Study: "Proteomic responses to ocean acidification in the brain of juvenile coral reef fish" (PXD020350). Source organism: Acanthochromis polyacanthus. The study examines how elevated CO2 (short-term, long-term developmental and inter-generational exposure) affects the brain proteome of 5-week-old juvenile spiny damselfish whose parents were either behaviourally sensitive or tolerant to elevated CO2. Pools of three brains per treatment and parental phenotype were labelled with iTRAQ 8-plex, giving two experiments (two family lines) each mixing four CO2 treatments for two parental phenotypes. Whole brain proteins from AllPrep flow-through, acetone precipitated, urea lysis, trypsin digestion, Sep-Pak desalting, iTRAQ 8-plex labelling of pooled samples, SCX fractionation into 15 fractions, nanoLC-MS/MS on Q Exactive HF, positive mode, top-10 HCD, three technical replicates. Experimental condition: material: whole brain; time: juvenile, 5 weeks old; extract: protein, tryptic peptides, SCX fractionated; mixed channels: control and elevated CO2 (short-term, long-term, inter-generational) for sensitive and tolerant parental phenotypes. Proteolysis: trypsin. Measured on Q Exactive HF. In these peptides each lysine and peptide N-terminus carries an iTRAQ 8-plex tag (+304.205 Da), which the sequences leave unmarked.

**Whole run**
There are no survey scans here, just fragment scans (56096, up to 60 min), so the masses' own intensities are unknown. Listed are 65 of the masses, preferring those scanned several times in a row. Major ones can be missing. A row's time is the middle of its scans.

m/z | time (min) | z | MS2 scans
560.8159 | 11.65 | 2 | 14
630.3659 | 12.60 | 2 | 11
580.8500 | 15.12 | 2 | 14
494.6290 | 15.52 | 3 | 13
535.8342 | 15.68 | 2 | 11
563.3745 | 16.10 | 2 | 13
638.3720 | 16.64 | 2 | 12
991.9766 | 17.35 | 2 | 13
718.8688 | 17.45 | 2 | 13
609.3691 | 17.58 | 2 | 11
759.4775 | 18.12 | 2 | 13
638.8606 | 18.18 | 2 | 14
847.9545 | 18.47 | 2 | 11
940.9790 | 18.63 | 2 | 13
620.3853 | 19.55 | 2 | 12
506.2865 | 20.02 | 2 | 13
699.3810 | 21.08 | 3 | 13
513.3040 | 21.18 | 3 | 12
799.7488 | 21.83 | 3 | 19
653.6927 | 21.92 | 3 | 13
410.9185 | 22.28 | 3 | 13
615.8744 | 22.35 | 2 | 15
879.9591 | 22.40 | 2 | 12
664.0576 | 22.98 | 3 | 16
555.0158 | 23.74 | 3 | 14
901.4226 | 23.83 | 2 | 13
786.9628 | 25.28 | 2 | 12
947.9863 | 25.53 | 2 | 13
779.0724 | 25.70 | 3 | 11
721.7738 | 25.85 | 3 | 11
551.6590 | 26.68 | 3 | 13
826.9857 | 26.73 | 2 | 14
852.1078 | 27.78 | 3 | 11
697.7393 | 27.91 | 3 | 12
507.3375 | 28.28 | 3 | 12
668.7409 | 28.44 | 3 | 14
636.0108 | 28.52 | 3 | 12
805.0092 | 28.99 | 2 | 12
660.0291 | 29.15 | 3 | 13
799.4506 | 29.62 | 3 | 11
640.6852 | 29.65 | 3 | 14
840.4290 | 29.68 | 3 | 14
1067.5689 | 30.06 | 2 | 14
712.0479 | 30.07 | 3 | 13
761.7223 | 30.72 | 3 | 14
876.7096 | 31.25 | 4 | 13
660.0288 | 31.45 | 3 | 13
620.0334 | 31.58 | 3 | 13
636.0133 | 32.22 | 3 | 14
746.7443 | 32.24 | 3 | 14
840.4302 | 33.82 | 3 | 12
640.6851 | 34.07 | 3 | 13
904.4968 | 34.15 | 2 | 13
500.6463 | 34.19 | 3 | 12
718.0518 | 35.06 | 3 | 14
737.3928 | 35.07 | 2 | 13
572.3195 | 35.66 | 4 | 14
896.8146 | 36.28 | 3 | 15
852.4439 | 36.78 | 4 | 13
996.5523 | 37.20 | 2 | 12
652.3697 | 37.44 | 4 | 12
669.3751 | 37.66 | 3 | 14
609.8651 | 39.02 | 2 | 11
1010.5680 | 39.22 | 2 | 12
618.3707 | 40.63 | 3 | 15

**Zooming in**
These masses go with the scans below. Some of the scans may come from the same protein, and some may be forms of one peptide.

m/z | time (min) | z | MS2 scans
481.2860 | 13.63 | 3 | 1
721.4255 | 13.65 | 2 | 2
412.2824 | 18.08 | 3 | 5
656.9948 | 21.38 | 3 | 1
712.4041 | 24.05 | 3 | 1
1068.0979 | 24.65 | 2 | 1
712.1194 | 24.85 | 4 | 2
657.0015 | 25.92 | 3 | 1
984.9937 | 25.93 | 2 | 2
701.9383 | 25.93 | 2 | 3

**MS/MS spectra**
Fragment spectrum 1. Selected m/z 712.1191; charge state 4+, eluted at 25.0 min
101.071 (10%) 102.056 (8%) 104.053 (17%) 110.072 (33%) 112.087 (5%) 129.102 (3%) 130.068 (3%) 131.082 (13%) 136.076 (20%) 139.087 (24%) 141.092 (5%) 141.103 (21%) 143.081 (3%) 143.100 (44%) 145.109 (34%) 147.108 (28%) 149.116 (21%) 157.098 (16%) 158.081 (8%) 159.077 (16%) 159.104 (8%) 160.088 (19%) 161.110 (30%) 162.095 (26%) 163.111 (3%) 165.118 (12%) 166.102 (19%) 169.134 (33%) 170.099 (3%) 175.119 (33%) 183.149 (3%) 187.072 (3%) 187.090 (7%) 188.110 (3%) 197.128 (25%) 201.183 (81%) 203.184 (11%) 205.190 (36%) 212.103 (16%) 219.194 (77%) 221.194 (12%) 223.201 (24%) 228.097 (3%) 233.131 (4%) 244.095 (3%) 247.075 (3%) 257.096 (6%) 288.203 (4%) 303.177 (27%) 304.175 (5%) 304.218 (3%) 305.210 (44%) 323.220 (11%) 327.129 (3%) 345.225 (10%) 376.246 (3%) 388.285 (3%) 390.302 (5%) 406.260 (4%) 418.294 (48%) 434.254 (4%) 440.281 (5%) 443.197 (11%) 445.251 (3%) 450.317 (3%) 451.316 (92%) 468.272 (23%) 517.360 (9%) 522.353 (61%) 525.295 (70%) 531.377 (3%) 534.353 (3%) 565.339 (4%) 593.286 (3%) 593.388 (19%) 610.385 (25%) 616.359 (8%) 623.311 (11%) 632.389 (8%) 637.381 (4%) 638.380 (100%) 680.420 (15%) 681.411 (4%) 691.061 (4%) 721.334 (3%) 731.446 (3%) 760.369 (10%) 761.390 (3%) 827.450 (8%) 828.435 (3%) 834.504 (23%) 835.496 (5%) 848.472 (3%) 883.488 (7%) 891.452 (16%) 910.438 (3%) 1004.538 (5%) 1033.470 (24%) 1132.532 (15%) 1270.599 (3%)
Peptide call: YGIPVMDENDNRLGESASAAK (very likely, 90%)
Ion assignments: 451.316 = y(1), 522.353 = y(2), 593.388 = y(3), 680.420 = y(4), 468.272 = b(1), 525.295 = b(2), 638.380 = b(3), 834.504 = b(5), 440.281 = a(1), 610.385 = a(3), 443.197 = internal PVMD, 102.056 = immonium E, 104.053 = immonium M, 112.087 = immonium R-NH3, 136.076 = immonium Y, 305.210 = tag ion

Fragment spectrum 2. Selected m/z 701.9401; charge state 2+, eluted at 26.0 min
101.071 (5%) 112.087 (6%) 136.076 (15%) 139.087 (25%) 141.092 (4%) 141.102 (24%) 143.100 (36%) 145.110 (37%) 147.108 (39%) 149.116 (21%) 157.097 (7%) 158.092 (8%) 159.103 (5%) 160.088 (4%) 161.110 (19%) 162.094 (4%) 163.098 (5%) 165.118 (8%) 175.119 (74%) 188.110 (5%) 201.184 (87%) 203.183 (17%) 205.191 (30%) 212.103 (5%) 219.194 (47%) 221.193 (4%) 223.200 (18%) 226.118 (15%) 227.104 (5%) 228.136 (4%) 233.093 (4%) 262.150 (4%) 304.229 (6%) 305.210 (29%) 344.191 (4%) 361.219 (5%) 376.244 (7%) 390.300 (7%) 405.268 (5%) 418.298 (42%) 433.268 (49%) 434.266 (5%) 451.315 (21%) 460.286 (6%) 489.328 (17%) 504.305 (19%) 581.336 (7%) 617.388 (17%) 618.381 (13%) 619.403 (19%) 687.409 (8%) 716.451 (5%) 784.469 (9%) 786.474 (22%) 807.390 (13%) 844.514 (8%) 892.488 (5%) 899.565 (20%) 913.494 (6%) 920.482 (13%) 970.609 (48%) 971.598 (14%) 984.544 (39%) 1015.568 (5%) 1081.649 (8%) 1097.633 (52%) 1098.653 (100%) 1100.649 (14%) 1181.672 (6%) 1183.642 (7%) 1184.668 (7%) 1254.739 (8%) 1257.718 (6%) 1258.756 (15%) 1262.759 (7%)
Peptide call: QAIVQVVVSR (near certain, 99%)
Ion assignments: 175.119 = y(1), 262.150 = y(2), 361.219 = y(3), 460.286 = y(4), 687.409 = y(6), 786.474 = y(7), 899.565 = y(8), 970.609 = y(9), 433.268 = b(1), 504.305 = b(2), 617.388 = b(3), 716.451 = b(4), 844.514 = b(5), 158.092 = y(1)-NH3, 344.191 = y(3)-NH3, 405.268 = a(1), 101.071 = immonium Q, 112.087 = immonium R-NH3, 305.210 = tag ion

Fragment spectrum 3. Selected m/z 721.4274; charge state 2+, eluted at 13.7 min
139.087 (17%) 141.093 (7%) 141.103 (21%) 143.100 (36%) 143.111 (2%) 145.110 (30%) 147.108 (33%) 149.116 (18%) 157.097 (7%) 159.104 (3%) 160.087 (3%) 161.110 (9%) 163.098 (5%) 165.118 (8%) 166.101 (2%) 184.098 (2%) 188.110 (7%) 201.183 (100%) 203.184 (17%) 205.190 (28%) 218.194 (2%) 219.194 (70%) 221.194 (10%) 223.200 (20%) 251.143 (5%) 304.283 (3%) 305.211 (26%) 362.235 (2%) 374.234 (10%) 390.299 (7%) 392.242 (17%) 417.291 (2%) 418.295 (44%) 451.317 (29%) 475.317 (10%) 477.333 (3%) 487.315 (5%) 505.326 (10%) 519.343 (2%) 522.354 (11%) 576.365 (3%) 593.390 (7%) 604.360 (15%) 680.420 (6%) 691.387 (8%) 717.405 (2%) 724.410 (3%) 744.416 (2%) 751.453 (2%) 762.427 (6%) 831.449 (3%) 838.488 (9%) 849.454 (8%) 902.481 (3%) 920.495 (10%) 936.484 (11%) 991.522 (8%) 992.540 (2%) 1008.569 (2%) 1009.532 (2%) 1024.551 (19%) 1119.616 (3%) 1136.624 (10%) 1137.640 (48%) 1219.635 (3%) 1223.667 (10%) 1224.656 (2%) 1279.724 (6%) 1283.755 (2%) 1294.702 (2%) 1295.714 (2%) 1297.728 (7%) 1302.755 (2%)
Against scan 1, the neutral mass is about 1403.61 Da lighter. Recurring here: scan 1's y(1), y(2), y(3) and y(4).
Peptide call: LGESASAAK (near certain, 99%)
Ion assignments: 451.317 = y(1), 522.354 = y(2), 593.390 = y(3), 680.420 = y(4), 751.453 = y(5), 838.488 = y(6), 1024.551 = y(8), 418.295 = b(1), 475.317 = b(2), 604.360 = b(3), 691.387 = b(4), 762.427 = b(5), 849.454 = b(6), 920.495 = b(7), 991.522 = b(8), 505.326 = y(2)-NH3, 744.416 = b(5)-H2O, 831.449 = b(6)-H2O, 902.481 = b(7)-H2O, 390.299 = a(1), 576.365 = a(3), 305.211 = tag ion

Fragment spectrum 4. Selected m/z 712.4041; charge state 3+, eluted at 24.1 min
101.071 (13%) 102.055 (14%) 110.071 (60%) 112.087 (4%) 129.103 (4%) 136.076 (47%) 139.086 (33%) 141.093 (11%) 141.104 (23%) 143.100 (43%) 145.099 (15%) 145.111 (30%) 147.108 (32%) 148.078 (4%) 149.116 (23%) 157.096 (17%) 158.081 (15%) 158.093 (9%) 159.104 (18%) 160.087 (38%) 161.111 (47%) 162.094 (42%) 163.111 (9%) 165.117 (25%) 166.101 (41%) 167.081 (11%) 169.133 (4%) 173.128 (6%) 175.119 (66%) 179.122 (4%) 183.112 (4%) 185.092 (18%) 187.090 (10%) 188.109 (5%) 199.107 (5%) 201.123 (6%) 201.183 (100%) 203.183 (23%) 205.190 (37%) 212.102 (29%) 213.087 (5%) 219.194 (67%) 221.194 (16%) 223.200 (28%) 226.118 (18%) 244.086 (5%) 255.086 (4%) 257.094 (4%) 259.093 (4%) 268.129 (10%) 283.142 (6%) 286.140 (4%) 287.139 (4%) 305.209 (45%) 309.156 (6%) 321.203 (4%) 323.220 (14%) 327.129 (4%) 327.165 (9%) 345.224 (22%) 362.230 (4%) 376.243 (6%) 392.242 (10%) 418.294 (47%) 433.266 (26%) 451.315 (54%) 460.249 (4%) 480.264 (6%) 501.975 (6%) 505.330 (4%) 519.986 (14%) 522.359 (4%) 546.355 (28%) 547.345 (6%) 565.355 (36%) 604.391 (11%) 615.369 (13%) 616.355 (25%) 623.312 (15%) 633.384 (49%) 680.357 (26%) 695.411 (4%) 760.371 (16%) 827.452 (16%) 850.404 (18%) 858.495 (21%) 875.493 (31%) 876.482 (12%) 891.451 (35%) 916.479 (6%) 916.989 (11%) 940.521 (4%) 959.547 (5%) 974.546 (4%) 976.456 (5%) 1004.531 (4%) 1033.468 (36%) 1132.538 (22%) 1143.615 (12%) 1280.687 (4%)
Peptide call: QISPQTTTVYFNK (near certain, 99%)
Ion assignments: 451.315 = y(1), 565.355 = y(2), 875.493 = y(4), 974.546 = y(5), 433.266 = b(1), 546.355 = b(2), 633.384 = b(3), 858.495 = b(5), 959.547 = b(6), 547.345 = y(2)-H2O, 695.411 = y(3)-NH3, 615.369 = b(3)-H2O, 616.355 = b(3)-NH3, 1143.615 = b(8)-H2O, 101.071 = immonium Q, 136.076 = immonium Y, 305.209 = tag ion

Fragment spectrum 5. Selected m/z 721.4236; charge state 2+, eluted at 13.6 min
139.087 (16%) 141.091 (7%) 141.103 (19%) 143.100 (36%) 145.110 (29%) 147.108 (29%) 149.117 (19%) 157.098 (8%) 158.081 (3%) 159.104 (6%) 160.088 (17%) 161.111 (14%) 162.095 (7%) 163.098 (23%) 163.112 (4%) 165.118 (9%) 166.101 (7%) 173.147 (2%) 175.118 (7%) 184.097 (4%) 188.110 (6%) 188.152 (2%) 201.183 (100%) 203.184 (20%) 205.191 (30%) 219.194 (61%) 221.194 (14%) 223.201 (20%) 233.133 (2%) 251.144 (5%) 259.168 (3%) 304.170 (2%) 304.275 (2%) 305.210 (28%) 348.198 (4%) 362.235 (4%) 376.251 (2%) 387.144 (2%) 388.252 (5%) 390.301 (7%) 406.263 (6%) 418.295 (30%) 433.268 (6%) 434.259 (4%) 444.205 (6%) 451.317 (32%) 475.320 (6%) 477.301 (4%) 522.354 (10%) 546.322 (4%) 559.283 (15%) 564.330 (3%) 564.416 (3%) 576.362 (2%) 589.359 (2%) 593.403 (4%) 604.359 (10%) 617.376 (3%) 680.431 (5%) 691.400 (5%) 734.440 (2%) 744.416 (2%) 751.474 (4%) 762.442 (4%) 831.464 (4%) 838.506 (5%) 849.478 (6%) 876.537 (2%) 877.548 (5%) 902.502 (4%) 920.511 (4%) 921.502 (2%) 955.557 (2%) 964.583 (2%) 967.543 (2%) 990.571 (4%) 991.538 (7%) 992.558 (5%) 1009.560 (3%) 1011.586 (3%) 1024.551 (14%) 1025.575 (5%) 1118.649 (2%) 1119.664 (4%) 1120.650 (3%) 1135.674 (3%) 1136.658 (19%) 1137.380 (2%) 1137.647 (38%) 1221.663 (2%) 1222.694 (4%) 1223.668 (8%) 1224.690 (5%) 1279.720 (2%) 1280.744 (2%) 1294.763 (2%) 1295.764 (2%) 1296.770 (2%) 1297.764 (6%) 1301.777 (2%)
Same precursor as scan 3 and at about the same time. The peaks in common include that scan's b(7), b(8), y(1), y(2), y(3), y(4), y(6) and y(8).
Peptide call: LGESASAAK (near certain, 99%)
Ion assignments: 451.317 = y(1), 522.354 = y(2), 593.403 = y(3), 680.431 = y(4), 751.474 = y(5), 838.506 = y(6), 967.543 = y(7), 1024.551 = y(8), 418.295 = b(1), 475.320 = b(2), 604.359 = b(3), 691.400 = b(4), 762.442 = b(5), 849.478 = b(6), 920.511 = b(7), 991.538 = b(8), 734.440 = y(5)-NH3, 744.416 = b(5)-H2O, 831.464 = b(6)-H2O, 902.502 = b(7)-H2O, 390.301 = a(1), 576.362 = a(3)

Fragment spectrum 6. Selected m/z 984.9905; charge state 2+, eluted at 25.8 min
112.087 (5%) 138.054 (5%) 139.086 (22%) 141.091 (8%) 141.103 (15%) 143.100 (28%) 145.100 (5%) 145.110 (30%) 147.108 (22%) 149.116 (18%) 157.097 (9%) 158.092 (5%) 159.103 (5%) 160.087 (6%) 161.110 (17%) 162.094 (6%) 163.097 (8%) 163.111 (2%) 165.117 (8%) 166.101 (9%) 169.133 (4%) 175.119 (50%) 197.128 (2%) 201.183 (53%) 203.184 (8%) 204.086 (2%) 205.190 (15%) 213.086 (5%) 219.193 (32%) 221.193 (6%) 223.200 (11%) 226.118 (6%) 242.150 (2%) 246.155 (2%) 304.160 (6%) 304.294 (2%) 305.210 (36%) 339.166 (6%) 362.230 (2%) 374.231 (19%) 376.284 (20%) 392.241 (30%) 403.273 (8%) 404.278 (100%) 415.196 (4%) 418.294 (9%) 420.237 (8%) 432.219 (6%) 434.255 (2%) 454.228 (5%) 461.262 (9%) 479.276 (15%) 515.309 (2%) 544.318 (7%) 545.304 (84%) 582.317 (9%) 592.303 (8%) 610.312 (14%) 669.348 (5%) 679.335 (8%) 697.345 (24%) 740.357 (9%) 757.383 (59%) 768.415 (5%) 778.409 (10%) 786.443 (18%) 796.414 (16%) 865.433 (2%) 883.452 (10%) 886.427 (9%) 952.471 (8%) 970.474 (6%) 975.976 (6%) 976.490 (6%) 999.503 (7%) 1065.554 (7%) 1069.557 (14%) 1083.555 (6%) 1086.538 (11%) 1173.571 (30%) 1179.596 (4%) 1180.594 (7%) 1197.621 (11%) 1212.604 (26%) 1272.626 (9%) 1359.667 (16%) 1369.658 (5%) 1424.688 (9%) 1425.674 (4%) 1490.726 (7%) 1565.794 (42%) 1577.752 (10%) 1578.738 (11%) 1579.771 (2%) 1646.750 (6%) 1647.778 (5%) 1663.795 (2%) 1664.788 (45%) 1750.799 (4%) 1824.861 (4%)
Peptide call: SSMSVSSLEPDLQER (near certain, 99%)
Ion assignments: 175.119 = y(1), 304.160 = y(2), 432.219 = y(3), 545.304 = y(4), 757.383 = y(6), 886.427 = y(7), 999.503 = y(8), 1086.538 = y(9), 1173.571 = y(10), 1272.626 = y(11), 1359.667 = y(12), 1490.726 = y(13), 1577.752 = y(14), 392.241 = b(1), 479.276 = b(2), 610.312 = b(3), 697.345 = b(4), 796.414 = b(5), 883.452 = b(6), 970.474 = b(7), 1083.555 = b(8), 1212.604 = b(9), 1424.688 = b(11), 158.092 = y(1)-NH3, 415.196 = y(3)-NH3, 740.357 = y(6)-NH3, 461.262 = b(2)-H2O, 592.303 = b(3)-H2O, 679.335 = b(4)-H2O, 778.409 = b(5)-H2O, 865.433 = b(6)-H2O, 952.471 = b(7)-H2O, 1065.554 = b(8)-H2O, 582.317 = a(3), 669.348 = a(4), 768.415 = a(5), 975.976 = precursor-H2O 2+, 976.490 = precursor-NH3 2+, 213.086 = internal PD, 242.150 = internal LQ, 454.228 = internal PDLQ, 112.087 = immonium R-NH3, 305.210 = tag ion
Likely interfering peptide: VPVGDQPADIEQQIR (2+), giving 544.318 = y(4), 786.443 = y(6), 1069.557 = y(9), 1197.621 = y(10), 1369.658 = y(12), 1565.794 = y(14)

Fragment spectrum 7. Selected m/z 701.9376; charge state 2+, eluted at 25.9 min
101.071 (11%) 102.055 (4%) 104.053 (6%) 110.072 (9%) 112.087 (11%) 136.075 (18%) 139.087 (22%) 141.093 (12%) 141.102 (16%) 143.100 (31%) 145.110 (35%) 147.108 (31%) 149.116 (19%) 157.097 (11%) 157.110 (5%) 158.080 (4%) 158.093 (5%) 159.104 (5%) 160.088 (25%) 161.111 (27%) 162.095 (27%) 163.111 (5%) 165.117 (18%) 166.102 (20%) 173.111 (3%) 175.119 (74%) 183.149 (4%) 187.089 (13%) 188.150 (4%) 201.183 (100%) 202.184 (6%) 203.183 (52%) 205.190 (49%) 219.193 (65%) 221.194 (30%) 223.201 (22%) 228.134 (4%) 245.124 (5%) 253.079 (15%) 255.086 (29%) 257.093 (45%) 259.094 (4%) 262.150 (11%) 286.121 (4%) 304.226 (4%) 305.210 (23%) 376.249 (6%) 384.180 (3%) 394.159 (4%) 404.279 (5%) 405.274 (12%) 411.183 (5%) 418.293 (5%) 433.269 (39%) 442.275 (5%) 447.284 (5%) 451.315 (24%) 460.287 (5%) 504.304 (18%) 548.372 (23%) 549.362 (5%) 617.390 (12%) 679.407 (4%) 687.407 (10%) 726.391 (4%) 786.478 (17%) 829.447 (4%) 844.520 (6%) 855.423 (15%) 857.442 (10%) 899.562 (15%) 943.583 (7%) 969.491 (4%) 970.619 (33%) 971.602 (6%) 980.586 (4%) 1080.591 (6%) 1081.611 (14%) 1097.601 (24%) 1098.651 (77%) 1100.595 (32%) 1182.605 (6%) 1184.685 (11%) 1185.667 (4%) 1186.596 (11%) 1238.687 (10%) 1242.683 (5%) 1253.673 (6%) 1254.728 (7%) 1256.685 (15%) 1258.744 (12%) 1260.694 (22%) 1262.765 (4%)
The same precursor as scan 2 and at about the same time. The peaks in common include that scan's b(3), b(5), y(1), y(2), y(4), y(6), y(7) and y(8).
Peptide call: QAIVQVVVSR (near certain, 99%)
Ion assignments: 175.119 = y(1), 262.150 = y(2), 460.287 = y(4), 687.407 = y(6), 786.478 = y(7), 899.562 = y(8), 433.269 = b(1), 504.304 = b(2), 617.390 = b(3), 844.520 = b(5), 943.583 = b(6), 157.110 = y(1)-H2O, 158.093 = y(1)-NH3, 245.124 = y(2)-NH3, 442.275 = y(4)-H2O, 405.274 = a(1), 101.071 = immonium Q, 112.087 = immonium R-NH3, 305.210 = tag ion

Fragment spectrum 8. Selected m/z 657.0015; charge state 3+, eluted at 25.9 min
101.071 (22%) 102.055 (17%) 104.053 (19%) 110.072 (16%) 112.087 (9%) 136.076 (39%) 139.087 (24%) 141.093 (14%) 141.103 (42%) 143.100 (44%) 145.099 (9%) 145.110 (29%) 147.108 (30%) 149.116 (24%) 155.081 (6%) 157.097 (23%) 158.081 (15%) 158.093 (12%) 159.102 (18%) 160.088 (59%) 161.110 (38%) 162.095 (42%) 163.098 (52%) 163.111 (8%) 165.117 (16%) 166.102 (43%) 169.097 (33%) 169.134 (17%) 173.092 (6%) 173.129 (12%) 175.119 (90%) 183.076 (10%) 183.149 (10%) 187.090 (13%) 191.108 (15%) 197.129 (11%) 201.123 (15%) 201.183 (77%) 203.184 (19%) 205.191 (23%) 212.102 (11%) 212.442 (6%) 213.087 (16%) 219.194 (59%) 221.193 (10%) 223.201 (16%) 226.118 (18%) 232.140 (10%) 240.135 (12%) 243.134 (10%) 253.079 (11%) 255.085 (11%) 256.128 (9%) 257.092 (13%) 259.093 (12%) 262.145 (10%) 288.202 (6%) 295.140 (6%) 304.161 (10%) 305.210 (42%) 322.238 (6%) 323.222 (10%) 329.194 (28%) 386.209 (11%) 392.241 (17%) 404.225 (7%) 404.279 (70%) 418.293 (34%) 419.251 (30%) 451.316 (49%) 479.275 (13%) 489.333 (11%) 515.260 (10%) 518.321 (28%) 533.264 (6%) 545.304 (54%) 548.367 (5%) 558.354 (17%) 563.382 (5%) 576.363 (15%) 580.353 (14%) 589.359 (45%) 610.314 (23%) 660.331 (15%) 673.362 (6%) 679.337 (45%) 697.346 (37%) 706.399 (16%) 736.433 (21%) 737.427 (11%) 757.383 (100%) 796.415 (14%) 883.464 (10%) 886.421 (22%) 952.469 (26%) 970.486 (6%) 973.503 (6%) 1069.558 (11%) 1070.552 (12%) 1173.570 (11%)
Same neutral mass as scan 6, in a different charge state and at about the same time. Recurring here: scan 6's b(5), b(7), y(1), y(2), y(4), y(6), y(7) and y(10).
Peptide call: SSMSVSSLEPDLQER (near certain, 99%)
Ion assignments: 175.119 = y(1), 304.161 = y(2), 545.304 = y(4), 660.331 = y(5), 757.383 = y(6), 886.421 = y(7), 1173.570 = y(10), 392.241 = b(1), 479.275 = b(2), 610.314 = b(3), 697.346 = b(4), 796.415 = b(5), 970.486 = b(7), 158.093 = y(1)-NH3, 679.337 = b(4)-H2O, 952.469 = b(7)-H2O, 101.071 = immonium Q, 102.055 = immonium E, 104.053 = immonium M, 112.087 = immonium R-NH3, 305.210 = tag ion

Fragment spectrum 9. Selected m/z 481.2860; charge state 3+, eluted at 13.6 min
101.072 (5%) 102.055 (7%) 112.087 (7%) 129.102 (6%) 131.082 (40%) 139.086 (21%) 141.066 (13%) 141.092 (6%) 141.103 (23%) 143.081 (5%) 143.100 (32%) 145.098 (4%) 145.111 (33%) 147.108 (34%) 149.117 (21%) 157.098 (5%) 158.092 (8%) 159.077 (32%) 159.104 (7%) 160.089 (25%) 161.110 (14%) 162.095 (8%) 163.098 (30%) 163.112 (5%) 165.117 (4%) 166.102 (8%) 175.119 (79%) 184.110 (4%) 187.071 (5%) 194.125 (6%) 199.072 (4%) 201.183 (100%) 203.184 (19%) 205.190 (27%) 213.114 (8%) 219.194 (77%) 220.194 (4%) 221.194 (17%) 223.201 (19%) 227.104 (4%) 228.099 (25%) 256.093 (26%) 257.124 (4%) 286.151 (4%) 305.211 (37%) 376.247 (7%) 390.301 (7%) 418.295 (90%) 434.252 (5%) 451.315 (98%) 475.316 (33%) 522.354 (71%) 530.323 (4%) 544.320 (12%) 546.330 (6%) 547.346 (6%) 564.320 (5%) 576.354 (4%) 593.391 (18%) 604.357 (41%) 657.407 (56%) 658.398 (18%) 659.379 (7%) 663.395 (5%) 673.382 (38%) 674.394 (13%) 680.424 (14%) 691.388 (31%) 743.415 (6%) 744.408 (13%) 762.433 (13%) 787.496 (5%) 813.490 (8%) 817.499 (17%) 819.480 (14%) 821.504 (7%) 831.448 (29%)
Same neutral mass as scan 5, at another charge and at about the same time. The peaks in common include scan 5's b(2), b(3), b(4), b(5), y(1), y(2), y(3) and y(4).
Peptide call: LGESASAAK (near certain, 99%)
Ion assignments: 451.315 = y(1), 522.354 = y(2), 593.391 = y(3), 680.424 = y(4), 418.295 = b(1), 475.316 = b(2), 604.357 = b(3), 691.388 = b(4), 762.433 = b(5), 663.395 = y(4)-NH3, 673.382 = b(4)-H2O, 831.448 = b(6)-H2O, 390.301 = a(1), 102.055 = immonium E, 305.211 = tag ion

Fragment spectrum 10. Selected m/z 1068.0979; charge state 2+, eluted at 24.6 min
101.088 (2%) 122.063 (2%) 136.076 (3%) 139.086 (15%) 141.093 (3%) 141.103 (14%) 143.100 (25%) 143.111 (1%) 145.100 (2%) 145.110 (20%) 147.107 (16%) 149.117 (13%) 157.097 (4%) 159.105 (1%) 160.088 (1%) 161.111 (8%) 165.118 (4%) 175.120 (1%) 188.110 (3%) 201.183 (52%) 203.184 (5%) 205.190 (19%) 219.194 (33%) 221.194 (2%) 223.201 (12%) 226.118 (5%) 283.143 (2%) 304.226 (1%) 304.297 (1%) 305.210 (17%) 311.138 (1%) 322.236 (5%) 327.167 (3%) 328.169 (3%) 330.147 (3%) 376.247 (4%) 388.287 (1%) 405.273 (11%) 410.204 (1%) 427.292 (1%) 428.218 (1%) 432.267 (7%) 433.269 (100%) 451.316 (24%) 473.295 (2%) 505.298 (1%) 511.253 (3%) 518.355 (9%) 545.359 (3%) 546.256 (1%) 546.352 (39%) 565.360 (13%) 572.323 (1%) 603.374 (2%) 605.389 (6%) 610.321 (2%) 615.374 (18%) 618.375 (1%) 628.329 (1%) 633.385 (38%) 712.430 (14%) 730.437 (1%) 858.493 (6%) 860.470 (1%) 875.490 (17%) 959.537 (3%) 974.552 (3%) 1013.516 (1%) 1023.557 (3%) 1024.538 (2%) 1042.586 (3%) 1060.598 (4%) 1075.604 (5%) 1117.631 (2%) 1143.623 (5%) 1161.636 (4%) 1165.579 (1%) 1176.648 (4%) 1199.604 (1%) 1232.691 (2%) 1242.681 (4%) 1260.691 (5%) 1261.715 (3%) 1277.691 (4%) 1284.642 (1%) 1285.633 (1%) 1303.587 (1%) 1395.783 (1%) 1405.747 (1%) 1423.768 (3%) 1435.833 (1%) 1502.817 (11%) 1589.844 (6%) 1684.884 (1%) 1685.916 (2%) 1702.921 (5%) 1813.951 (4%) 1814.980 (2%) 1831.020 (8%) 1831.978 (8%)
Same neutral mass as scan 4, in a different charge state. Shared peaks include that scan's b(2), b(3), b(5), b(6), y(1), y(2), y(4) and y(5).
Peptide call: QISPQTTTVYFNK (near certain, 99%)
Ion assignments: 451.316 = y(1), 565.360 = y(2), 712.430 = y(3), 875.490 = y(4), 974.552 = y(5), 1075.604 = y(6), 1176.648 = y(7), 1277.691 = y(8), 1405.747 = y(9), 1502.817 = y(10), 1589.844 = y(11), 1702.921 = y(12), 433.269 = b(1), 546.352 = b(2), 633.385 = b(3), 730.437 = b(4), 858.493 = b(5), 959.537 = b(6), 1060.598 = b(7), 1161.636 = b(8), 1260.691 = b(9), 1423.768 = b(10), 1684.884 = b(12), 1685.916 = y(12)-NH3, 615.374 = b(3)-H2O, 1042.586 = b(7)-H2O, 1143.623 = b(8)-H2O, 1242.681 = b(9)-H2O, 405.273 = a(1), 518.355 = a(2), 605.389 = a(3), 226.118 = internal PQ, 283.143 = internal YF-CO, 311.138 = internal YF, 327.167 = internal PQT, 410.204 = internal VYF, 511.253 = internal TVYF, 628.329 = internal PQTTTV, 136.076 = immonium Y, 305.210 = tag ion

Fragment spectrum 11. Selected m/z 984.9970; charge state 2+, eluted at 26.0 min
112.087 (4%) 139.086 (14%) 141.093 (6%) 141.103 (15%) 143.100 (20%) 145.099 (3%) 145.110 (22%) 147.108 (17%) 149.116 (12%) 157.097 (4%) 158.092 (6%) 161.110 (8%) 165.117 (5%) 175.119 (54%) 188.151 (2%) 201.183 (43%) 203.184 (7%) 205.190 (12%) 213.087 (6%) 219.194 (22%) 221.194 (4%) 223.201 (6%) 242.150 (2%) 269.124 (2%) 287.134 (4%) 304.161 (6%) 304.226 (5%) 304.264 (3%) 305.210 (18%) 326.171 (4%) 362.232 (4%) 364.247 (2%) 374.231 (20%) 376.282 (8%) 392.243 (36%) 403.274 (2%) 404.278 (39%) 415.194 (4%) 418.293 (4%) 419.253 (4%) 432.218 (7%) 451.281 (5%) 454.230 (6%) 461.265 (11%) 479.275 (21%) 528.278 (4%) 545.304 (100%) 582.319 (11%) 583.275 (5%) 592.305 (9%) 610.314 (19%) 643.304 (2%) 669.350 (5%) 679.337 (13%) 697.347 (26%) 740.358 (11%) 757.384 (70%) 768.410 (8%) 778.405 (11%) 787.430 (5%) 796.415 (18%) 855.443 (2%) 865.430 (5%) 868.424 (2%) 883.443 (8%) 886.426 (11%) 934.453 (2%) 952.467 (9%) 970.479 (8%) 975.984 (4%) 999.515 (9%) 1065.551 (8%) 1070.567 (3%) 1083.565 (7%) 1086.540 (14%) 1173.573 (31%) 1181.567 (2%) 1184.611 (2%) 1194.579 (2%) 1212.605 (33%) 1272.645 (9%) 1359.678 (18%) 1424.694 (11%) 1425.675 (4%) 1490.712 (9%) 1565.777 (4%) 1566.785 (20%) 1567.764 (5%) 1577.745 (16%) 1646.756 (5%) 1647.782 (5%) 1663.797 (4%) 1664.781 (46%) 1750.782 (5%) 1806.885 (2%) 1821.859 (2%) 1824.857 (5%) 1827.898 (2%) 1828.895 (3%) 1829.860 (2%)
Same neutral mass as scan 8, at another charge and at about the same time. The peaks in common include that scan's b(5), b(7), y(1), y(2), y(4), y(6), y(7) and y(10).
Peptide call: SSMSVSSLEPDLQER (near certain, 99%)
Ion assignments: 175.119 = y(1), 304.161 = y(2), 432.218 = y(3), 545.304 = y(4), 757.384 = y(6), 886.426 = y(7), 999.515 = y(8), 1086.540 = y(9), 1173.573 = y(10), 1272.645 = y(11), 1359.678 = y(12), 1490.712 = y(13), 1577.745 = y(14), 392.243 = b(1), 479.275 = b(2), 610.314 = b(3), 697.347 = b(4), 796.415 = b(5), 883.443 = b(6), 970.479 = b(7), 1083.565 = b(8), 1212.605 = b(9), 1424.694 = b(11), 158.092 = y(1)-NH3, 287.134 = y(2)-NH3, 415.194 = y(3)-NH3, 528.278 = y(4)-NH3, 643.304 = y(5)-NH3, 740.358 = y(6)-NH3, 868.424 = y(7)-H2O, 461.265 = b(2)-H2O, 592.305 = b(3)-H2O, 679.337 = b(4)-H2O, 778.405 = b(5)-H2O, 865.430 = b(6)-H2O, 952.467 = b(7)-H2O, 1065.551 = b(8)-H2O, 364.247 = a(1), 451.281 = a(2), 582.319 = a(3), 669.350 = a(4), 1184.611 = a(9), 975.984 = precursor-H2O 2+, 213.087 = internal PD, 242.150 = internal LQ, 326.171 = internal PDL, 454.230 = internal PDLQ, 583.275 = internal PDLQE, 112.087 = immonium R-NH3, 305.210 = tag ion

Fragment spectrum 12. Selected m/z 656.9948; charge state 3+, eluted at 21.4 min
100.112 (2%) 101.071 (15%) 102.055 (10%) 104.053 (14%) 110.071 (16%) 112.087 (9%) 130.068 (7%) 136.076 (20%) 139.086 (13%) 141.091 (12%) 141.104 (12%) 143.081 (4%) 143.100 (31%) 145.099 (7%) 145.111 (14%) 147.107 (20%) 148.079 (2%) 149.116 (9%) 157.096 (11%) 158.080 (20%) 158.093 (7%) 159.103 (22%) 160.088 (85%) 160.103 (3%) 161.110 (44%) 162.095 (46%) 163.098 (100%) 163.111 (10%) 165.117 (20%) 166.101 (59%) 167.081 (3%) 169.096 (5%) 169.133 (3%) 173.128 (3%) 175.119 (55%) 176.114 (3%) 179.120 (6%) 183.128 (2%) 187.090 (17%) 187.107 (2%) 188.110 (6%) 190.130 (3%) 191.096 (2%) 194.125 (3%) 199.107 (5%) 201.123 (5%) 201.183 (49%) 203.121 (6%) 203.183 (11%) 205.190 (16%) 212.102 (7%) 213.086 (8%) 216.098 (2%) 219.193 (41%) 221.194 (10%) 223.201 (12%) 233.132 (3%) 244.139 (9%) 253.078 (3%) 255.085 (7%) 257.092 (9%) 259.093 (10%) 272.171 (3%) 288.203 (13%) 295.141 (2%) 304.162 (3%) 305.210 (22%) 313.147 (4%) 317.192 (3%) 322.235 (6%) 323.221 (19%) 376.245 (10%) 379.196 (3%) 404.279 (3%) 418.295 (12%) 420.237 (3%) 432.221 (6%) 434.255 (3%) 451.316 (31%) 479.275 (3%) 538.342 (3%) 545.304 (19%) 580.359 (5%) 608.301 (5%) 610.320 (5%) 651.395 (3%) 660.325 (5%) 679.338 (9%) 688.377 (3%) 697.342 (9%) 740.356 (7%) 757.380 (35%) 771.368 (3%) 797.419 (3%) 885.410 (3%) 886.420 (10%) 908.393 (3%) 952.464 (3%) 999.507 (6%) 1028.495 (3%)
The same neutral mass as scan 6, at another charge, but 4 min earlier. Recurring here: that scan's b(4), y(1), y(2), y(3), y(4), y(6), y(7) and y(8).
Peptide call: SSMSVSSLEPDLQER (very likely, 90%)
Ion assignments: 175.119 = y(1), 304.162 = y(2), 432.221 = y(3), 545.304 = y(4), 660.325 = y(5), 757.380 = y(6), 379.196 = y(6) 2+, 886.420 = y(7), 999.507 = y(8), 479.275 = b(2), 610.320 = b(3), 697.342 = b(4), 158.093 = y(1)-NH3, 740.356 = y(6)-NH3, 679.338 = b(4)-H2O, 952.464 = b(7)-H2O, 101.071 = immonium Q, 102.055 = immonium E, 104.053 = immonium M, 112.087 = immonium R-NH3, 305.210 = tag ion

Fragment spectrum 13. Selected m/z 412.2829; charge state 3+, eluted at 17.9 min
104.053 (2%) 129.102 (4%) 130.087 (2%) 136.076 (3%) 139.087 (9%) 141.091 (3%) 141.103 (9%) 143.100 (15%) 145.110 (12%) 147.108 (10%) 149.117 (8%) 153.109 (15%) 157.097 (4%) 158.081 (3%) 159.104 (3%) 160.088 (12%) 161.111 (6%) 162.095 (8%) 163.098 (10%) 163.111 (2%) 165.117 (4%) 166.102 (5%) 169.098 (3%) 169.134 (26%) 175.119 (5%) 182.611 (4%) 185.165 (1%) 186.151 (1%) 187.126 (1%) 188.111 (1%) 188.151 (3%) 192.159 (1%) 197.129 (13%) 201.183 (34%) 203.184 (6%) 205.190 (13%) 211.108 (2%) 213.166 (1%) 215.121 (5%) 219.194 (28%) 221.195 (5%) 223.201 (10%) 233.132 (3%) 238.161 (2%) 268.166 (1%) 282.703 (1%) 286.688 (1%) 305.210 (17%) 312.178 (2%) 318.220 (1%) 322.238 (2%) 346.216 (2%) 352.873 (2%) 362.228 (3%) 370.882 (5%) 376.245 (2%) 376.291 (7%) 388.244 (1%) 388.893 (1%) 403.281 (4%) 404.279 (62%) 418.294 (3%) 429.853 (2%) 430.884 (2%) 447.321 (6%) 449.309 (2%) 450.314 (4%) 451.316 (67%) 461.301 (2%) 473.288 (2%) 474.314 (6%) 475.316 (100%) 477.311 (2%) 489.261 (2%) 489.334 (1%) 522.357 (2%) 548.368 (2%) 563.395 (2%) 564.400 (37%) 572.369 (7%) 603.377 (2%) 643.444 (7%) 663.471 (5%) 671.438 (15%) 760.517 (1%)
Peptide call: no peptide assigned

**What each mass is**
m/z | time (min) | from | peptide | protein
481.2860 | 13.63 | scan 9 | LGESASAAK | Sidoreflexin (A0A3Q1GE95)
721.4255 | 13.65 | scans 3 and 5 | LGESASAAK | Sidoreflexin (A0A3Q1GE95)
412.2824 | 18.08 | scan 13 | no label | -
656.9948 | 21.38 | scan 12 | SSMSVSSLEPDLQER | Sidoreflexin (A0A3Q1GE95)
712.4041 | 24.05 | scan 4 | QISPQTTTVYFNK | Sidoreflexin (A0A3Q1GE95)
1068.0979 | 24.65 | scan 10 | QISPQTTTVYFNK | Sidoreflexin (A0A3Q1GE95)
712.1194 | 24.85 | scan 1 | YGIPVMDENDNRLGESASAAK | Sidoreflexin (A0A3Q1GE95)
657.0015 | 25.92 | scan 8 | SSMSVSSLEPDLQER | Sidoreflexin (A0A3Q1GE95)
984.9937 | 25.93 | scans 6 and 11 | SSMSVSSLEPDLQER | Sidoreflexin (A0A3Q1GE95)
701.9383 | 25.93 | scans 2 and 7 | QAIVQVVVSR | Sidoreflexin (A0A3Q1GE95)

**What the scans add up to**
- Scans 1, 2, 3, 4, 5, 6, 7, 8, 9, 10, 11 and 12: 5 peptides of Sidoreflexin (A0A3Q1GE95). These scans cover residues 239-269, 327-341 and 344-356 of its 358 residues.